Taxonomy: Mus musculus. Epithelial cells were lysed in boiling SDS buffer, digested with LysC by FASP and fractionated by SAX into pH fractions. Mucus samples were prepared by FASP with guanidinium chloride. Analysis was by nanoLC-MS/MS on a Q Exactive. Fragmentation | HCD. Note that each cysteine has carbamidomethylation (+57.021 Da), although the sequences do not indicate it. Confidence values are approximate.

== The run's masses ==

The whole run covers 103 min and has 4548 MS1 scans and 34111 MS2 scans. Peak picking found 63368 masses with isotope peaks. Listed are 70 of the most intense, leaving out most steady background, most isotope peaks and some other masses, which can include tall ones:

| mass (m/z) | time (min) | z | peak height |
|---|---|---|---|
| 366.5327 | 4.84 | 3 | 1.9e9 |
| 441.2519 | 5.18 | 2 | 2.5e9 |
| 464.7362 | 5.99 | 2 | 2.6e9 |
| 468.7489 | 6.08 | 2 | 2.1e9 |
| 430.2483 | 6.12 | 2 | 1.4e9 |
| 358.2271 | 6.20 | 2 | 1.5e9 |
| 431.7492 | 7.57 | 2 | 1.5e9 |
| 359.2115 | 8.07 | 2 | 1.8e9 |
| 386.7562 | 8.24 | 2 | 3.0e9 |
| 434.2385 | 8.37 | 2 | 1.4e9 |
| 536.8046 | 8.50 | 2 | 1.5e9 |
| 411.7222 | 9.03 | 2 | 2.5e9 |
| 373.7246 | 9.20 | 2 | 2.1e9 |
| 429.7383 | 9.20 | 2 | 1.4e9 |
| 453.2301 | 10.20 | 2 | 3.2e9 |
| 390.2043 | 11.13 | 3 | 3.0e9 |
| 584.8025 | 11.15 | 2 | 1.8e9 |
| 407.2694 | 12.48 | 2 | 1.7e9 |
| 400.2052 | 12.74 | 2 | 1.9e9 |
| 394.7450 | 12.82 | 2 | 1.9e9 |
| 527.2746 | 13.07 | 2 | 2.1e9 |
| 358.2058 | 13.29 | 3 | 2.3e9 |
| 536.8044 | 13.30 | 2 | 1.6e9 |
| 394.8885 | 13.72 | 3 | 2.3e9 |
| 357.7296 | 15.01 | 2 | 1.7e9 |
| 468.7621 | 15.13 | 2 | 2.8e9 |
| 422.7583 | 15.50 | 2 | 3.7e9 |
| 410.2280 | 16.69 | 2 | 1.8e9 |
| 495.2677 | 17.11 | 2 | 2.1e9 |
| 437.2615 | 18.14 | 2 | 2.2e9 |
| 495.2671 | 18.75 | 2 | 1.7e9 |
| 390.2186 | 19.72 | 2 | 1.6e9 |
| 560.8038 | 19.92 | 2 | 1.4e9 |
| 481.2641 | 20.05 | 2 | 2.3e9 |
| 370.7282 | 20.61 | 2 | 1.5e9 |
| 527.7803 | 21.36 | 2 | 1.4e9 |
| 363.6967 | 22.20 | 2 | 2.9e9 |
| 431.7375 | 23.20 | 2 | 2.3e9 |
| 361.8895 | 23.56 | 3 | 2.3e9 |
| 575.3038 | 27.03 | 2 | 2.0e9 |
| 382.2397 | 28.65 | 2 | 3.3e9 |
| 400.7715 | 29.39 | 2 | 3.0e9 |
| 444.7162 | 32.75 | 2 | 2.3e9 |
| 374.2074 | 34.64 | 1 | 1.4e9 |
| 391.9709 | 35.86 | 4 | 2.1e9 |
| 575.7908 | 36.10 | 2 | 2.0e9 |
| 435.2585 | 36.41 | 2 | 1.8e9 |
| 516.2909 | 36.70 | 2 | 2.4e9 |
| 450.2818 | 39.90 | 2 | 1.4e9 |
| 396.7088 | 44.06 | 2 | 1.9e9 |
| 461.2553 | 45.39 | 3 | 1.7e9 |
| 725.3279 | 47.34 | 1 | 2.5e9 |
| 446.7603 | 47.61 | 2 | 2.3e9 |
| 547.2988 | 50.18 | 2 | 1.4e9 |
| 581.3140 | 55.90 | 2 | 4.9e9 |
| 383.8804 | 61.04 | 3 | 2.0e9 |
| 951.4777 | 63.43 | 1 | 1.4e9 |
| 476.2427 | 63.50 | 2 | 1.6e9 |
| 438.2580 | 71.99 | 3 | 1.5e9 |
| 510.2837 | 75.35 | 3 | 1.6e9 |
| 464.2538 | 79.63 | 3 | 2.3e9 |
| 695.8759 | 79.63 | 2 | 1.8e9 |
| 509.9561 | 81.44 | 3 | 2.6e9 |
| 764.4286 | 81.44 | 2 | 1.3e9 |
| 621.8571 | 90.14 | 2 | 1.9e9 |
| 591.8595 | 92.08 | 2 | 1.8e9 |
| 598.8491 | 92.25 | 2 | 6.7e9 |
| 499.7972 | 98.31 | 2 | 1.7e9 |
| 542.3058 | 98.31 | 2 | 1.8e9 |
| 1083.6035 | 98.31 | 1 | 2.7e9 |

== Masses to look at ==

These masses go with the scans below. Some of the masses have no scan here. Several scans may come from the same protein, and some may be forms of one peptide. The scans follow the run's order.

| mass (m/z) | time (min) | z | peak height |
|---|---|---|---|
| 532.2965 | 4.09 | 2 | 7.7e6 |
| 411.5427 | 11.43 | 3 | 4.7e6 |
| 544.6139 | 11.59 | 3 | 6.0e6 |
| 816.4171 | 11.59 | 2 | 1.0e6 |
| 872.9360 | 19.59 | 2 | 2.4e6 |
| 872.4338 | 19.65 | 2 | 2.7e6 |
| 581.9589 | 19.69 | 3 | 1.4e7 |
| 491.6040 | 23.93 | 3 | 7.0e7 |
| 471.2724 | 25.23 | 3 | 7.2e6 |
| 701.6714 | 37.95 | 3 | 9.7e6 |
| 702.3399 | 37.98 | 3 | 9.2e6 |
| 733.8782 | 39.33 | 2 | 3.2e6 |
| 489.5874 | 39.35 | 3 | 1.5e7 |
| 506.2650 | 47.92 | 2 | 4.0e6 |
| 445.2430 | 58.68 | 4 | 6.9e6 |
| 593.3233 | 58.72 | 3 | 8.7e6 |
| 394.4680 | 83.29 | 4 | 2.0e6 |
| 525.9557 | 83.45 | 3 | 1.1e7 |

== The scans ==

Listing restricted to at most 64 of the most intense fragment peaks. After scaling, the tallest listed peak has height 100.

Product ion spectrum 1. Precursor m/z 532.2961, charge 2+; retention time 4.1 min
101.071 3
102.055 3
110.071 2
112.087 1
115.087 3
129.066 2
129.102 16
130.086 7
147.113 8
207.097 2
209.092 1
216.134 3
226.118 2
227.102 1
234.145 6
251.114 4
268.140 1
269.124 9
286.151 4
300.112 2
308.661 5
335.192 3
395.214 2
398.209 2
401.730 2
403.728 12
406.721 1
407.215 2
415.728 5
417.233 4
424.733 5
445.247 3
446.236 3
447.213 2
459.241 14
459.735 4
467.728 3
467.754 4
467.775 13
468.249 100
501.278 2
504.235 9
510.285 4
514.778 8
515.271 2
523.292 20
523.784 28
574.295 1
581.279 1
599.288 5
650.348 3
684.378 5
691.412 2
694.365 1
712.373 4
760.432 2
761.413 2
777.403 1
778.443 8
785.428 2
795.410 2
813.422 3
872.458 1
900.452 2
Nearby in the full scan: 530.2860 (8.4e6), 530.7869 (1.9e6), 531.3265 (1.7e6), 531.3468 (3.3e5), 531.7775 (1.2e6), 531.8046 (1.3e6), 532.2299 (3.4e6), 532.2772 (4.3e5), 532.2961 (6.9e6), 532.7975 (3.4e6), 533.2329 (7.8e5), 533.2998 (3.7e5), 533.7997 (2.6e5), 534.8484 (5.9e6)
Fragment ions: 147.113 -> y1 +K | 234.145 -> y2 +S | 335.192 -> y3 +T | 691.412 -> y6 +SRI | 778.443 -> y7 +S | 467.775 -> y8^2+ +R | 286.151 -> b2 +ER | 308.661 -> b5^2+ +SSR | 415.728 -> b7^2+ +IT | 459.241 -> b8^2+ +S | 129.102 -> y1-H2O | 130.086 -> y1-NH3 | 216.134 -> y2-H2O | 760.432 -> y7-H2O | 761.413 -> y7-NH3 | 268.140 -> b2-H2O | 269.124 -> b2-NH3 | 599.288 -> b5-NH3 | 712.373 -> b6-NH3 | 813.422 -> b7-NH3 | 406.721 -> b7-H2O^2+ | 407.215 -> b7-NH3^2+ | 900.452 -> b8-NH3 | 102.055 -> a1 | 523.292 -> precursor-H2O^2+ | 523.784 -> precursor-NH3^2+ | 112.087 -> R-NH3 immonium
Possible sequences: {"ERSSRITSK": "high, 99%"}

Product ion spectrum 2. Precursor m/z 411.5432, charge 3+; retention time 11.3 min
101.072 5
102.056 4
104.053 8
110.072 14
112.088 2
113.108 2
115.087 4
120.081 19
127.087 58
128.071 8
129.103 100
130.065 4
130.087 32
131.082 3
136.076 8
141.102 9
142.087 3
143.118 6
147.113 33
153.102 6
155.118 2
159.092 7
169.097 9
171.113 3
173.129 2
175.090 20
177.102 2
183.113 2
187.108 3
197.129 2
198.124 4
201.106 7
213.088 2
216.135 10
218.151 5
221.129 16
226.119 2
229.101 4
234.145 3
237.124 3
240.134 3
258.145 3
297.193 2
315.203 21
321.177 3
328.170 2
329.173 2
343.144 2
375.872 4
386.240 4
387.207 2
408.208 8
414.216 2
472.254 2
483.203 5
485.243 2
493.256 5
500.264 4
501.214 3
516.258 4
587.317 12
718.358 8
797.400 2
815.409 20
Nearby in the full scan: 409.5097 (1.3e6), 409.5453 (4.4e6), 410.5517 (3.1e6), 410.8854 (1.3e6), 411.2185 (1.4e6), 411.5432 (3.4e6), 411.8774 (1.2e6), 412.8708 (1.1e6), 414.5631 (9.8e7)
Fragment ions: 147.113 -> y1 +K | 218.151 -> y2 +A | 315.203 -> y3 +P | 386.240 -> y4 +A | 587.317 -> y7 +GGS | 718.358 -> y8 +M | 815.409 -> y9 +P | 408.208 -> y9^2+ | 472.254 -> y10^2+ +K | 129.103 -> y1-H2O | 130.087 -> y1-NH3 | 297.193 -> y3-H2O | 797.400 -> y9-H2O | 175.090 -> a2 | 240.134 -> internal APA | 343.144 -> internal PMGG | 414.216 -> internal KPMG | 501.214 -> internal PMGGSA | 104.053 -> M immonium
Possible sequences: {"AMSKPMGGSAPAK": "high, 99%"}

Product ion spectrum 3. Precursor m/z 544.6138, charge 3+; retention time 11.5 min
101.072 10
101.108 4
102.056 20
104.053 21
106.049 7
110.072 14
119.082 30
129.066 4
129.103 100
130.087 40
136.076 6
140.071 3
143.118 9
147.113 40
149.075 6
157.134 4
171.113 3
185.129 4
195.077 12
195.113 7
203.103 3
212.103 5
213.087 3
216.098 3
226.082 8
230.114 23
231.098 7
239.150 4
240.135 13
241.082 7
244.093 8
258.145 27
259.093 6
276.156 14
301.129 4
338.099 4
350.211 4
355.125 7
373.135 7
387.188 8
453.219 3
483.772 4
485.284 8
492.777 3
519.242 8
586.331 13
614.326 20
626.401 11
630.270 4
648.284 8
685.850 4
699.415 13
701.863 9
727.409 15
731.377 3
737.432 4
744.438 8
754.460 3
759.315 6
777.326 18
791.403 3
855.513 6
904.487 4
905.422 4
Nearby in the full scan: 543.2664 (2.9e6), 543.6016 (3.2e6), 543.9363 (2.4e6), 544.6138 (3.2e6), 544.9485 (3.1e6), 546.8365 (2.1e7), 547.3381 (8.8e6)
Fragment ions: 147.113 -> y1 +K | 276.156 -> y2 +E | 203.103 -> y3^2+ +E | 519.242 -> y4 +N | 648.284 -> y5 +E | 777.326 -> y6 +E | 905.422 -> y7 +K | 453.219 -> y7^2+ | 701.863 -> y11^2+ | 230.114 -> b2 +TQ | 485.284 -> b4 +VR | 614.326 -> b5 +E | 727.409 -> b6 +L | 855.513 -> b7 +K | 492.777 -> b8^2+ +E | 129.103 -> y1-H2O | 130.087 -> y1-NH3 | 258.145 -> y2-H2O | 387.188 -> y3-H2O | 630.270 -> y5-H2O | 759.315 -> y6-H2O | 212.103 -> b2-H2O | 213.087 -> b2-NH3 | 483.772 -> b8-H2O^2+ | 586.331 -> a5 | 699.415 -> a6 | 216.098 -> internal EN-CO | 226.082 -> internal EN-H2O | 231.098 -> internal EE-CO | 241.082 -> internal EE-H2O | 244.093 -> internal EN | 259.093 -> internal EE | 355.125 -> internal EEN-H2O | 373.135 -> internal EEN | 101.072 -> Q immonium | 101.108 -> K immonium | 102.056 -> E immonium
Possible sequences: {"TQVRELKEENEEK": "high, 99%"}

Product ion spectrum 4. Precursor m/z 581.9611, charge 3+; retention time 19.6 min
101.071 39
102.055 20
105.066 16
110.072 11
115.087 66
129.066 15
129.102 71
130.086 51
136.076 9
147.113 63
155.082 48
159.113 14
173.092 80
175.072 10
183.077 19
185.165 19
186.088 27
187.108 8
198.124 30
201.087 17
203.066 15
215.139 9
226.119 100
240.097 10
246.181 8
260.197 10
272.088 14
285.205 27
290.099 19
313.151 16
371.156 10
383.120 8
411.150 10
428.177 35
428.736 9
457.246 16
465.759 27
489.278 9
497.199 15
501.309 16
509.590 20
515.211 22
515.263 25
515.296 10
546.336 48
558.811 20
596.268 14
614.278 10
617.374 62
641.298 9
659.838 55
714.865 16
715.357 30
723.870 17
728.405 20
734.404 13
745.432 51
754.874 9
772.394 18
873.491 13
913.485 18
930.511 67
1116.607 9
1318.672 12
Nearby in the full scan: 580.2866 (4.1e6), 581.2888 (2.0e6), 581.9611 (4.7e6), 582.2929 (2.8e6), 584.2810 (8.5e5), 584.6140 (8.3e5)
Fragment ions: 147.113 -> y1 +K | 246.181 -> y2 +V | 546.336 -> y5 +GRS | 617.374 -> y6 +A | 745.432 -> y7 +Q | 873.491 -> y8 +Q | 930.511 -> y9 +G | 465.759 -> y9^2+ | 515.296 -> y10^2+ +V | 1116.607 -> y11 +S | 558.811 -> y11^2+ | 1318.672 -> y13 +SD | 659.838 -> y13^2+ | 723.870 -> y14^2+ +Q | 772.394 -> y15^2+ +P | 515.263 -> y15^3+ | 201.087 -> b2 +EA | 129.102 -> y1-H2O | 130.086 -> y1-NH3 | 728.405 -> y7-NH3 | 428.736 -> y8-NH3^2+ | 913.485 -> y9-NH3 | 457.246 -> y9-NH3^2+ | 714.865 -> y14-H2O^2+ | 715.357 -> y14-NH3^2+ | 183.077 -> b2-H2O | 102.055 -> a1 | 173.092 -> a2 | 129.066 -> internal AG | 159.113 -> internal SV-CO | 175.072 -> internal SD-CO | 186.088 -> internal GQ | 187.108 -> internal SV | 198.124 -> internal PQ-CO | 203.066 -> internal SD | 226.119 -> internal PQ | 272.088 -> internal SDS-H2O | 290.099 -> internal SDS | 313.151 -> internal PQS | 428.177 -> internal PQSD | 515.211 -> internal PQSDS | 614.278 -> internal PQSDSV | 101.071 -> Q immonium
Possible sequences: {"EAPQSDSVGQQAGRSVK": "high, 99%"}

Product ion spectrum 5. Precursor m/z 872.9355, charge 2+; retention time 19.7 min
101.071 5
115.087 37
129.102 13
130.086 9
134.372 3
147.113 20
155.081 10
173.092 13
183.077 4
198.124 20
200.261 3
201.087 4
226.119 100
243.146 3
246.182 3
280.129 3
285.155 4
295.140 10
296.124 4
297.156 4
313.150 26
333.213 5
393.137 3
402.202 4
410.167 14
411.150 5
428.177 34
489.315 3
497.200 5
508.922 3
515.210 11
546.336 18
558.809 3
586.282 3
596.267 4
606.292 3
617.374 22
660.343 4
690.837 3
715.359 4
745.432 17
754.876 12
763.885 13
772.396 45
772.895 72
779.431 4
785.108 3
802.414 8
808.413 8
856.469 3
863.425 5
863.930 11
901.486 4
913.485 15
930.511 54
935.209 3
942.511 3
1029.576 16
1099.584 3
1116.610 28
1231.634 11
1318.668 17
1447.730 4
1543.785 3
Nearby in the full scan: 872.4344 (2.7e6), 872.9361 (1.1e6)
Fragment ions: 147.113 -> y1 +K | 246.182 -> y2 +V | 333.213 -> y3 +S | 489.315 -> y4 +R | 546.336 -> y5 +G | 617.374 -> y6 +A | 745.432 -> y7 +Q | 930.511 -> y9 +GQ | 1029.576 -> y10 +V | 1116.610 -> y11 +S | 558.809 -> y11^2+ | 1231.634 -> y12 +D | 1318.668 -> y13 +S | 1543.785 -> y15 +PQ | 772.396 -> y15^2+ | 201.087 -> b2 +EA | 129.102 -> y1-H2O | 130.086 -> y1-NH3 | 856.469 -> y8-NH3 | 913.485 -> y9-NH3 | 1099.584 -> y11-NH3 | 715.359 -> y14-NH3^2+ | 763.885 -> y15-NH3^2+ | 183.077 -> b2-H2O | 280.129 -> b3-H2O | 173.092 -> a2 | 863.425 -> precursor-H2O^2+ | 863.930 -> precursor-NH3^2+ | 198.124 -> internal PQ-CO | 226.119 -> internal PQ | 285.155 -> internal VGQ | 295.140 -> internal PQS-H2O | 297.156 -> internal APQ | 313.150 -> internal PQS | 428.177 -> internal PQSD | 515.210 -> internal PQSDS | 101.071 -> Q immonium | 772.895 -> y15^2+ iso1
Possible sequences: {"EAPQSDSVGQQAGRSVK picked at isotope +1": "high, 99%"}

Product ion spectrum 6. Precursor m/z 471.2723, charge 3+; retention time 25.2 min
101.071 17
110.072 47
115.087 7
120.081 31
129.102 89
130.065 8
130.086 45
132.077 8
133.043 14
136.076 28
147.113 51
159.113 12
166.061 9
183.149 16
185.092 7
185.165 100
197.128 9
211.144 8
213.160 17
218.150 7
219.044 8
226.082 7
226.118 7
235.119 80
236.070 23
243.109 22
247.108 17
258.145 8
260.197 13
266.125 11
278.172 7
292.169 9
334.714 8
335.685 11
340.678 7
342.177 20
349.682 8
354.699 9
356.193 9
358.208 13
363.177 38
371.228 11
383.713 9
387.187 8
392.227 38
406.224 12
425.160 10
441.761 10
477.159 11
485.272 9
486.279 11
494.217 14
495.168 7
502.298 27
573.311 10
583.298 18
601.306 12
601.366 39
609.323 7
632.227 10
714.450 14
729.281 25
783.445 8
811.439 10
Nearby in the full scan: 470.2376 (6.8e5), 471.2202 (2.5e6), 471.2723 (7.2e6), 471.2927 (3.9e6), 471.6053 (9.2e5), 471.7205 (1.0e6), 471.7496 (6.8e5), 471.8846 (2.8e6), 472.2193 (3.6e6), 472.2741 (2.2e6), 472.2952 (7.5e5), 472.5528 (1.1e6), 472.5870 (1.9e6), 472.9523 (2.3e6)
Fragment ions: 147.113 -> y1 +K | 260.197 -> y2 +L | 502.298 -> y4 +NQ | 601.366 -> y5 +V | 714.450 -> y6 +L | 601.306 -> b5 | 349.682 -> b6^2+ +P | 811.439 -> b7 +L | 406.224 -> b7^2+ | 129.102 -> y1-H2O | 130.086 -> y1-NH3 | 371.228 -> y3-NH3 | 485.272 -> y4-NH3 | 226.118 -> b2-H2O | 583.298 -> b5-H2O | 340.678 -> b6-H2O^2+ | 573.311 -> a5 | 783.445 -> a7 | 342.177 -> internal VNQ | 356.193 -> internal NQL | 486.279 -> internal KRNS | 101.071 -> Q immonium
Possible sequences: {"DKRNSPLVNQLK": "high, 99%"}

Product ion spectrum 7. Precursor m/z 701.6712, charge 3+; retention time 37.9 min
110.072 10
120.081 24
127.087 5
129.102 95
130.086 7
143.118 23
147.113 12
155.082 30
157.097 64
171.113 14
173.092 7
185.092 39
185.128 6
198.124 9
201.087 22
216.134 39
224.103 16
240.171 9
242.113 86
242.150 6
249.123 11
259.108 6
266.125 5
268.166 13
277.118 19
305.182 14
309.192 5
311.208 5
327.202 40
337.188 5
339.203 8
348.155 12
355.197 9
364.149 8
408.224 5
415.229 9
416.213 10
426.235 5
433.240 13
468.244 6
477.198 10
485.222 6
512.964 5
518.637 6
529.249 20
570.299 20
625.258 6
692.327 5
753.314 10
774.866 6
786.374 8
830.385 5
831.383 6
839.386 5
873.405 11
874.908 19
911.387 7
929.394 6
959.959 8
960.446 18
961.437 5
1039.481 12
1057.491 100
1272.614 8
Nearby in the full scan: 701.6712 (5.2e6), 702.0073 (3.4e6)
Fragment ions: 147.113 -> y1 +K | 305.182 -> y3 +GT | 433.240 -> y4 +Q | 570.299 -> y5 +H | 786.374 -> y7 +SE | 873.405 -> y8 +S | 960.446 -> y9 +S | 1057.491 -> y10 +P | 529.249 -> y10^2+ | 1272.614 -> y12 +SK | 774.866 -> y14^2+ +FE | 839.386 -> y15^2+ +E | 874.908 -> y16^2+ +A | 959.959 -> y18^2+ +GI | 185.092 -> b2 +SP | 242.113 -> b3 +G | 355.197 -> b4 +I | 426.235 -> b5 +A | 831.383 -> b8 +EFE | 129.102 -> y1-H2O | 130.086 -> y1-NH3 | 415.229 -> y4-H2O | 416.213 -> y4-NH3 | 1039.481 -> y10-H2O | 692.327 -> y13-H2O^2+ | 830.385 -> y15-H2O^2+ | 224.103 -> b3-H2O | 337.188 -> b4-H2O | 408.224 -> b5-H2O | 157.097 -> a2 | 327.202 -> a4 | 127.087 -> internal PG-CO | 143.118 -> internal GI-CO | 155.082 -> internal PG | 171.113 -> internal GI | 173.092 -> internal AE-CO | 185.128 -> internal IA | 198.124 -> internal SK-H2O | 201.087 -> internal AE | 216.134 -> internal SK | 242.150 -> internal GIA | 249.123 -> internal EF-CO | 259.108 -> internal EF-H2O | 266.125 -> internal HQ | 268.166 -> internal PGI | 277.118 -> internal EF | 339.203 -> internal PGIA | 348.155 -> internal AEF | 364.149 -> internal FES | 468.244 -> internal PGIAE | 477.198 -> internal AEFE | 625.258 -> internal PSSSEH | 110.072 -> H immonium | 120.081 -> F immonium
Possible sequences: {"SPGIAEFESKPSSSEHQGTK": "high, 99%"}

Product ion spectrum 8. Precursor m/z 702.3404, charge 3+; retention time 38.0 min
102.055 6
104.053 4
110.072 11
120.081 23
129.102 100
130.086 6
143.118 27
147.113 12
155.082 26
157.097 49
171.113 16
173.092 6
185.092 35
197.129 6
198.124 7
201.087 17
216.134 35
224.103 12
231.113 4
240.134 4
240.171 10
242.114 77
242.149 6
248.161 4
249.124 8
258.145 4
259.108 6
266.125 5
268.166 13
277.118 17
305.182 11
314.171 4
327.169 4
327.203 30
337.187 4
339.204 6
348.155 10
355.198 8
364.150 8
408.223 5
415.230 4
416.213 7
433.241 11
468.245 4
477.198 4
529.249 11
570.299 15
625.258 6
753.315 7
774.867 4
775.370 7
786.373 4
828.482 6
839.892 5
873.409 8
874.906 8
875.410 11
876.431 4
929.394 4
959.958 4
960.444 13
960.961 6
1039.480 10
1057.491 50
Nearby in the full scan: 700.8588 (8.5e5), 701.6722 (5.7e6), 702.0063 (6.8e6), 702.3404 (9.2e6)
Fragment ions: 147.113 -> y1 +K | 248.161 -> y2 +T | 305.182 -> y3 +G | 433.241 -> y4 +Q | 570.299 -> y5 +H | 786.373 -> y7 +SE | 873.409 -> y8 +S | 960.444 -> y9 +S | 1057.491 -> y10 +P | 529.249 -> y10^2+ | 774.867 -> y14^2+ | 874.906 -> y16^2+ +AE | 959.958 -> y18^2+ +GI | 185.092 -> b2 +SP | 242.114 -> b3 +G | 355.198 -> b4 +I | 129.102 -> y1-H2O | 130.086 -> y1-NH3 | 415.230 -> y4-H2O | 416.213 -> y4-NH3 | 1039.480 -> y10-H2O | 224.103 -> b3-H2O | 337.187 -> b4-H2O | 408.223 -> b5-H2O | 157.097 -> a2 | 327.203 -> a4 | 143.118 -> internal GI-CO | 155.082 -> internal PG | 171.113 -> internal GI | 173.092 -> internal AE-CO | 198.124 -> internal SK-H2O | 201.087 -> internal AE | 216.134 -> internal SK | 242.149 -> internal GIA | 249.124 -> internal EF-CO | 259.108 -> internal EF-H2O | 266.125 -> internal HQ | 268.166 -> internal PGI | 277.118 -> internal EF | 314.171 -> internal IAE | 339.204 -> internal PGIA | 348.155 -> internal AEF | 364.150 -> internal FES | 468.245 -> internal PGIAE | 477.198 -> internal AEFE | 625.258 -> internal PSSSEH | 102.055 -> E immonium | 110.072 -> H immonium | 120.081 -> F immonium | 775.370 -> y14^2+ iso1 | 875.410 -> y16^2+ iso1
Possible sequences: {"SPGIAEFESKPSSSEHQGTK picked at isotope +2": "high, 99%"}

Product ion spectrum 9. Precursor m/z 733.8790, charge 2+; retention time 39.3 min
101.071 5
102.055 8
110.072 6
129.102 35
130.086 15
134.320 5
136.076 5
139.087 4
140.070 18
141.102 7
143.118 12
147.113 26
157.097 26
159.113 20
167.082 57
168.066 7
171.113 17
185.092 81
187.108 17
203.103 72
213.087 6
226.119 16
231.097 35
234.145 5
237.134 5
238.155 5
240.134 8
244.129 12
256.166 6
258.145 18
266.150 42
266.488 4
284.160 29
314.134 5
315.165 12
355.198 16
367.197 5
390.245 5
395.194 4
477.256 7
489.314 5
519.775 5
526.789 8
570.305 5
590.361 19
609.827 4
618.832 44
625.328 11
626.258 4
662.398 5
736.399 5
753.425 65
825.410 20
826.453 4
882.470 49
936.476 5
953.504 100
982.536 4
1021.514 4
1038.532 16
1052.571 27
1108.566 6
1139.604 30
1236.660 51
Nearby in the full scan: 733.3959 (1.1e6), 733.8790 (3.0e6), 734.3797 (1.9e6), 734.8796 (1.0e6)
Fragment ions: 147.113 -> y1 +K | 234.145 -> y2 +S | 390.245 -> y3 +R | 489.314 -> y4 +V | 590.361 -> y5 +T | 753.425 -> y6 +Y | 882.470 -> y7 +E | 953.504 -> y8 +A | 477.256 -> y8^2+ | 1052.571 -> y9 +V | 526.789 -> y9^2+ | 1139.604 -> y10 +S | 570.305 -> y10^2+ | 1236.660 -> y11 +P | 618.832 -> y11^2+ | 231.097 -> b2 +TE | 129.102 -> y1-H2O | 130.086 -> y1-NH3 | 736.399 -> y6-NH3 | 936.476 -> y8-NH3 | 609.827 -> y11-H2O^2+ | 213.087 -> b2-H2O | 203.103 -> a2 | 143.118 -> internal VA-CO | 157.097 -> internal PS-CO | 159.113 -> internal SV-CO | 167.082 -> internal PS-H2O | 171.113 -> internal VA | 185.092 -> internal PS | 187.108 -> internal SV | 240.134 -> internal SVA-H2O | 258.145 -> internal SVA | 266.150 -> internal PSV-H2O | 284.160 -> internal PSV | 314.134 -> internal EPS | 355.198 -> internal PSVA | 102.055 -> E immonium | 136.076 -> Y immonium
Possible sequences: {"TEPSVAEYTVRSK": "high, 99%"}

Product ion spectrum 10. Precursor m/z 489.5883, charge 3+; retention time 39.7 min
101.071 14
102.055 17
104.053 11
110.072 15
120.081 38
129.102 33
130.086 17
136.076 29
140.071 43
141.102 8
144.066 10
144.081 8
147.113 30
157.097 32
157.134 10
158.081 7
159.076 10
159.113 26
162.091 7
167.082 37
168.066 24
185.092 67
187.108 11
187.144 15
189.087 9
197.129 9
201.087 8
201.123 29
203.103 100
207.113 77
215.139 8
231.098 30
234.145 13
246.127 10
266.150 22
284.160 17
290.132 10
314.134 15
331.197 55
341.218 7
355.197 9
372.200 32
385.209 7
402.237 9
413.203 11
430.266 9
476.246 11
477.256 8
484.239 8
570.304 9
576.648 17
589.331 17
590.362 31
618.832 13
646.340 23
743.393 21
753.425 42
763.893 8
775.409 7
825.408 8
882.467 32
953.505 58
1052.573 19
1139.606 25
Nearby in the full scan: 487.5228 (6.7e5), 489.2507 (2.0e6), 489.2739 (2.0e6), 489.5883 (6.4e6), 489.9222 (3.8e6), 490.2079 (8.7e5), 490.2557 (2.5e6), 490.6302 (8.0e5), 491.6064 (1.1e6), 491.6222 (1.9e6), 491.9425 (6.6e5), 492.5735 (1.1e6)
The same neutral mass as scan 9, at another charge and at about the same time. Recurring here: that scan's y6, y7, y8, y8^2+, y9, y10, y10^2+ and y11^2+.
Fragment ions: 147.113 -> y1 +K | 234.145 -> y2 +S | 590.362 -> y5 +TVR | 753.425 -> y6 +Y | 882.467 -> y7 +E | 953.505 -> y8 +A | 477.256 -> y8^2+ | 1052.573 -> y9 +V | 1139.606 -> y10 +S | 570.304 -> y10^2+ | 618.832 -> y11^2+ +P | 231.098 -> b2 +TE | 129.102 -> y1-H2O | 130.086 -> y1-NH3 | 203.103 -> a2 | 266.150 -> internal PSV-H2O | 284.160 -> internal PSV | 314.134 -> internal EPS | 355.197 -> internal PSVA | 413.203 -> internal EPSV | 484.239 -> internal PSVAE | 102.055 -> E immonium | 136.076 -> Y immonium
Possible sequences: {"TEPSVAEYTVRSK": "high, 99%"}

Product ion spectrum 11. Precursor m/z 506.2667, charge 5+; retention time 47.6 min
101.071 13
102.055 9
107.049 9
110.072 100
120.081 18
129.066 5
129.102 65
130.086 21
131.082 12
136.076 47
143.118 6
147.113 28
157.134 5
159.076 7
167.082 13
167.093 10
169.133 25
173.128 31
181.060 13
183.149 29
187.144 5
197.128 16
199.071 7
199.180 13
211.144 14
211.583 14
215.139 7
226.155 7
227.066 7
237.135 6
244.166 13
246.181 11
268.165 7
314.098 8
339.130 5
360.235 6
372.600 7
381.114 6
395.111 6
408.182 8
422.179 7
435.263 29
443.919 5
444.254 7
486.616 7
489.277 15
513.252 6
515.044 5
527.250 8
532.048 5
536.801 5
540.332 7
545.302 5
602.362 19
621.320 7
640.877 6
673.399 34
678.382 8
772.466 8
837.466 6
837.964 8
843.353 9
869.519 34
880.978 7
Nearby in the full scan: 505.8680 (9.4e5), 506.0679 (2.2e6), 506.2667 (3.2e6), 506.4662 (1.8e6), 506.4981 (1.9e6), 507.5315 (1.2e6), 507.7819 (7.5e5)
Fragment ions: -
Possible sequences: no reliable match

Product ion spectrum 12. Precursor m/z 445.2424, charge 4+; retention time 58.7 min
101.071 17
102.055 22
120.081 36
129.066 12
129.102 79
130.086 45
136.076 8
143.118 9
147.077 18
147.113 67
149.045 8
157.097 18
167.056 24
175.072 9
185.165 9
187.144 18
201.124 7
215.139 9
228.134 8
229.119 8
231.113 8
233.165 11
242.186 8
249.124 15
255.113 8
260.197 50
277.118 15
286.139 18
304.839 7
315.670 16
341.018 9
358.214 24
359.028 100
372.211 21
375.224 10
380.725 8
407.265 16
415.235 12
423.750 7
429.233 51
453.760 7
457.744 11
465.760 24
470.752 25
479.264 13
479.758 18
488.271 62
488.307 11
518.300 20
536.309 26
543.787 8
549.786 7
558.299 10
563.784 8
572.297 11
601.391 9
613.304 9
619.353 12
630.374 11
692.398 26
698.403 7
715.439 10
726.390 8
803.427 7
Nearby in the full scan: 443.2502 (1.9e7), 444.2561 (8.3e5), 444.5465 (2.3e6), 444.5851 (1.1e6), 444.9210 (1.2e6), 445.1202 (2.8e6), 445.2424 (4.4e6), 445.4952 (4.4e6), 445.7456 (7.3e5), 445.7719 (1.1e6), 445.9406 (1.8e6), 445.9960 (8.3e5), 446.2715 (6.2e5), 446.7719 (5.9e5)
Fragment ions: 147.113 -> y1 +K | 260.197 -> y2 +L | 407.265 -> y3 +F | 536.309 -> y4 +E | 692.398 -> y6 +GV | 315.670 -> b5^2+ | 372.211 -> b6^2+ +L | 429.233 -> b7^2+ +N | 479.758 -> b8^2+ +T | 543.787 -> b9^2+ +Q | 572.297 -> b10^2+ +G | 129.102 -> y1-H2O | 130.086 -> y1-NH3 | 242.186 -> y2-H2O | 518.300 -> y4-H2O | 803.427 -> y7-NH3 | 613.304 -> b5-NH3 | 726.390 -> b6-NH3 | 470.752 -> b8-H2O^2+ | 563.784 -> b10-NH3^2+ | 102.055 -> a1 | 157.097 -> internal GV | 187.144 -> internal TL-CO | 201.124 -> internal VE-CO | 215.139 -> internal TL | 228.134 -> internal LN | 229.119 -> internal VE | 249.124 -> internal EF-CO | 277.118 -> internal EF | 286.139 -> internal GVE | 101.071 -> Q immonium | 120.081 -> F immonium
Possible sequences: {"ERRSTLNTQGVEFLK": "fairly high, 90%"}

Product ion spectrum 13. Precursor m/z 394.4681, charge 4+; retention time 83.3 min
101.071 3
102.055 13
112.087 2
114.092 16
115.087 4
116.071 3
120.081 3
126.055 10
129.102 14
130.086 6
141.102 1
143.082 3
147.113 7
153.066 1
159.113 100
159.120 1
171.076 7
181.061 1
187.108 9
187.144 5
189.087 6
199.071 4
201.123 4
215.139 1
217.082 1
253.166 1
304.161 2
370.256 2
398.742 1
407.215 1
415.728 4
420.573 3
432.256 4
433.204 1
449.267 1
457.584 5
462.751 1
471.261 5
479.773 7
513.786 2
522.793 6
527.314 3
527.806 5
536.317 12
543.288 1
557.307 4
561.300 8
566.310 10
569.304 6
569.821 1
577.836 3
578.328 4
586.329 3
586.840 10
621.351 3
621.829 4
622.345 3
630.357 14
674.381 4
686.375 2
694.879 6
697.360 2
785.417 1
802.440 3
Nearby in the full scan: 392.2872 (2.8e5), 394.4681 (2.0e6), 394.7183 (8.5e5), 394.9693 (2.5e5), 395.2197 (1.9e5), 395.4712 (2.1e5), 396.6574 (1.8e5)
Fragment ions: 147.113 -> y1 +K | 432.256 -> y3 +RE | 561.300 -> y4 +E | 674.381 -> y5 +L | 802.440 -> y6 +Q | 479.773 -> y7^2+ +R | 536.317 -> y8^2+ +L | 586.840 -> y9^2+ +T | 630.357 -> y10^2+ +S | 420.573 -> y10^3+ | 694.879 -> y11^2+ +E | 187.108 -> b2 +SV | 129.102 -> y1-H2O | 130.086 -> y1-NH3 | 543.288 -> y4-H2O | 785.417 -> y6-NH3 | 471.261 -> y7-NH3^2+ | 527.314 -> y8-H2O^2+ | 527.806 -> y8-NH3^2+ | 577.836 -> y9-H2O^2+ | 578.328 -> y9-NH3^2+ | 621.351 -> y10-H2O^2+ | 159.113 -> a2 | 171.076 -> internal ST-H2O | 187.144 -> internal TL-CO | 189.087 -> internal ST | 199.071 -> internal ES-H2O | 215.139 -> internal TL | 217.082 -> internal ES | 101.071 -> Q immonium | 102.055 -> E immonium | 112.087 -> R-NH3 immonium
Possible sequences: {"SVESTLRQLEREK": "high, 99%"}

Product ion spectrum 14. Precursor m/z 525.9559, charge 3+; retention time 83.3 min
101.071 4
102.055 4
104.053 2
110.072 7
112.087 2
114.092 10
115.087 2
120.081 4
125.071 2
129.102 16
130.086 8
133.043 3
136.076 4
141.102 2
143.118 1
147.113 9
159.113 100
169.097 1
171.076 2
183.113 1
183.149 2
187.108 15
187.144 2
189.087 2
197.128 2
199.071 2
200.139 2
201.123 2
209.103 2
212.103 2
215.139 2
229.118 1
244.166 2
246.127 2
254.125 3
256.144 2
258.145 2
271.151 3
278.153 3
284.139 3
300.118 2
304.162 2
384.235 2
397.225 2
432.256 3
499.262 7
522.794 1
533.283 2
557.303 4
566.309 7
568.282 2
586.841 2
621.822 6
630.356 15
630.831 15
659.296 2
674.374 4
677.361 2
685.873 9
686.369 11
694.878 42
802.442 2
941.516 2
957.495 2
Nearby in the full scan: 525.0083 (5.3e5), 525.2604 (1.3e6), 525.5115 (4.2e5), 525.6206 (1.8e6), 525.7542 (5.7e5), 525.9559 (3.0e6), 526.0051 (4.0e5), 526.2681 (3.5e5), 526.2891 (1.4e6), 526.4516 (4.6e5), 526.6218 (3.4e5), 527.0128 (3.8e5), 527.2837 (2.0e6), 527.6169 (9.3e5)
Fragment ions: 147.113 -> y1 +K | 432.256 -> y3 +RE | 802.442 -> y6 +QLE | 586.841 -> y9^2+ +TLR | 630.356 -> y10^2+ +S | 694.878 -> y11^2+ +E | 187.108 -> b2 +SV | 129.102 -> y1-H2O | 130.086 -> y1-NH3 | 258.145 -> y2-H2O | 941.516 -> y7-NH3 | 685.873 -> y11-H2O^2+ | 686.369 -> y11-NH3^2+ | 169.097 -> b2-H2O | 159.113 -> a2 | 171.076 -> internal ST-H2O | 187.144 -> internal TL-CO | 189.087 -> internal ST | 197.128 -> internal TL-H2O | 201.123 -> internal VE-CO | 215.139 -> internal TL | 229.118 -> internal VE | 101.071 -> Q immonium | 102.055 -> E immonium | 112.087 -> R-NH3 immonium
Possible sequences: {"SVESTLRQLEREK picked at isotope +1": "high, 99%"}

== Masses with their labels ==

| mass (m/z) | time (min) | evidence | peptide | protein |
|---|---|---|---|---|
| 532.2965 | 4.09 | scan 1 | ERSSRITSK | RIKEN cDNA 2900026A02 gene (A0A1B0GR85) |
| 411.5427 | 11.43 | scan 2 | AMSKPMGGSAPAK | Ckap5 |
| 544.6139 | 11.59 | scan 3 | TQVRELKEENEEK | Rock2 |
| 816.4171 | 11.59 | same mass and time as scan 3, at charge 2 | TQVRELKEENEEK | Rock2 |
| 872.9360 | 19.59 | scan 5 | EAPQSDSVGQQAGRSVK picked at isotope +1 | RIKEN cDNA 2900026A02 gene (A0A1B0GR85) |
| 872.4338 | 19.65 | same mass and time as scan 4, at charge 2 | EAPQSDSVGQQAGRSVK | RIKEN cDNA 2900026A02 gene (A0A1B0GR85) |
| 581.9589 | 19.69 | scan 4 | EAPQSDSVGQQAGRSVK | RIKEN cDNA 2900026A02 gene (A0A1B0GR85) |
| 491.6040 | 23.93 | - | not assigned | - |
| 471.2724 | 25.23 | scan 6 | DKRNSPLVNQLK | RIKEN cDNA 2900026A02 gene (A0A1B0GR85) |
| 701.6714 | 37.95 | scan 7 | SPGIAEFESKPSSSEHQGTK | RIKEN cDNA 2900026A02 gene (A0A1B0GR85) |
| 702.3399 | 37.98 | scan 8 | SPGIAEFESKPSSSEHQGTK picked at isotope +2 | RIKEN cDNA 2900026A02 gene (A0A1B0GR85) |
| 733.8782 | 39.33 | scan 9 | TEPSVAEYTVRSK | Dnajc3 |
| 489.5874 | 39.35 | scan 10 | TEPSVAEYTVRSK | Dnajc3 |
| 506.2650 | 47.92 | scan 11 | not assigned | - |
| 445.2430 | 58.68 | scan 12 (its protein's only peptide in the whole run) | ERRSTLNTQGVEFLK | Cyp4f13 (rests on one peptide) |
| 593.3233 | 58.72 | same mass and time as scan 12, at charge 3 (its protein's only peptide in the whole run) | ERRSTLNTQGVEFLK | Cyp4f13 (rests on one peptide) |
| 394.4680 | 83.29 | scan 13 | SVESTLRQLEREK | Rock2 |
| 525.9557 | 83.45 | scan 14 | SVESTLRQLEREK picked at isotope +1 | Rock2 |

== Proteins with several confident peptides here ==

- Scans 1, 4, 5, 6, 7 and 8: 4 peptides of RIKEN cDNA 2900026A02 gene (2900026A02Rik, A0A1B0GR85). These scans cover residues 1179-1187, 1222-1238, 1291-1310 and 1469-1480 of its 1767 residues.
- Scans 3, 13 and 14: 2 peptides of Rho-associated protein kinase 2 (Rock2, P70336). These scans cover residues 493-505 and 878-890 of its 1388 residues.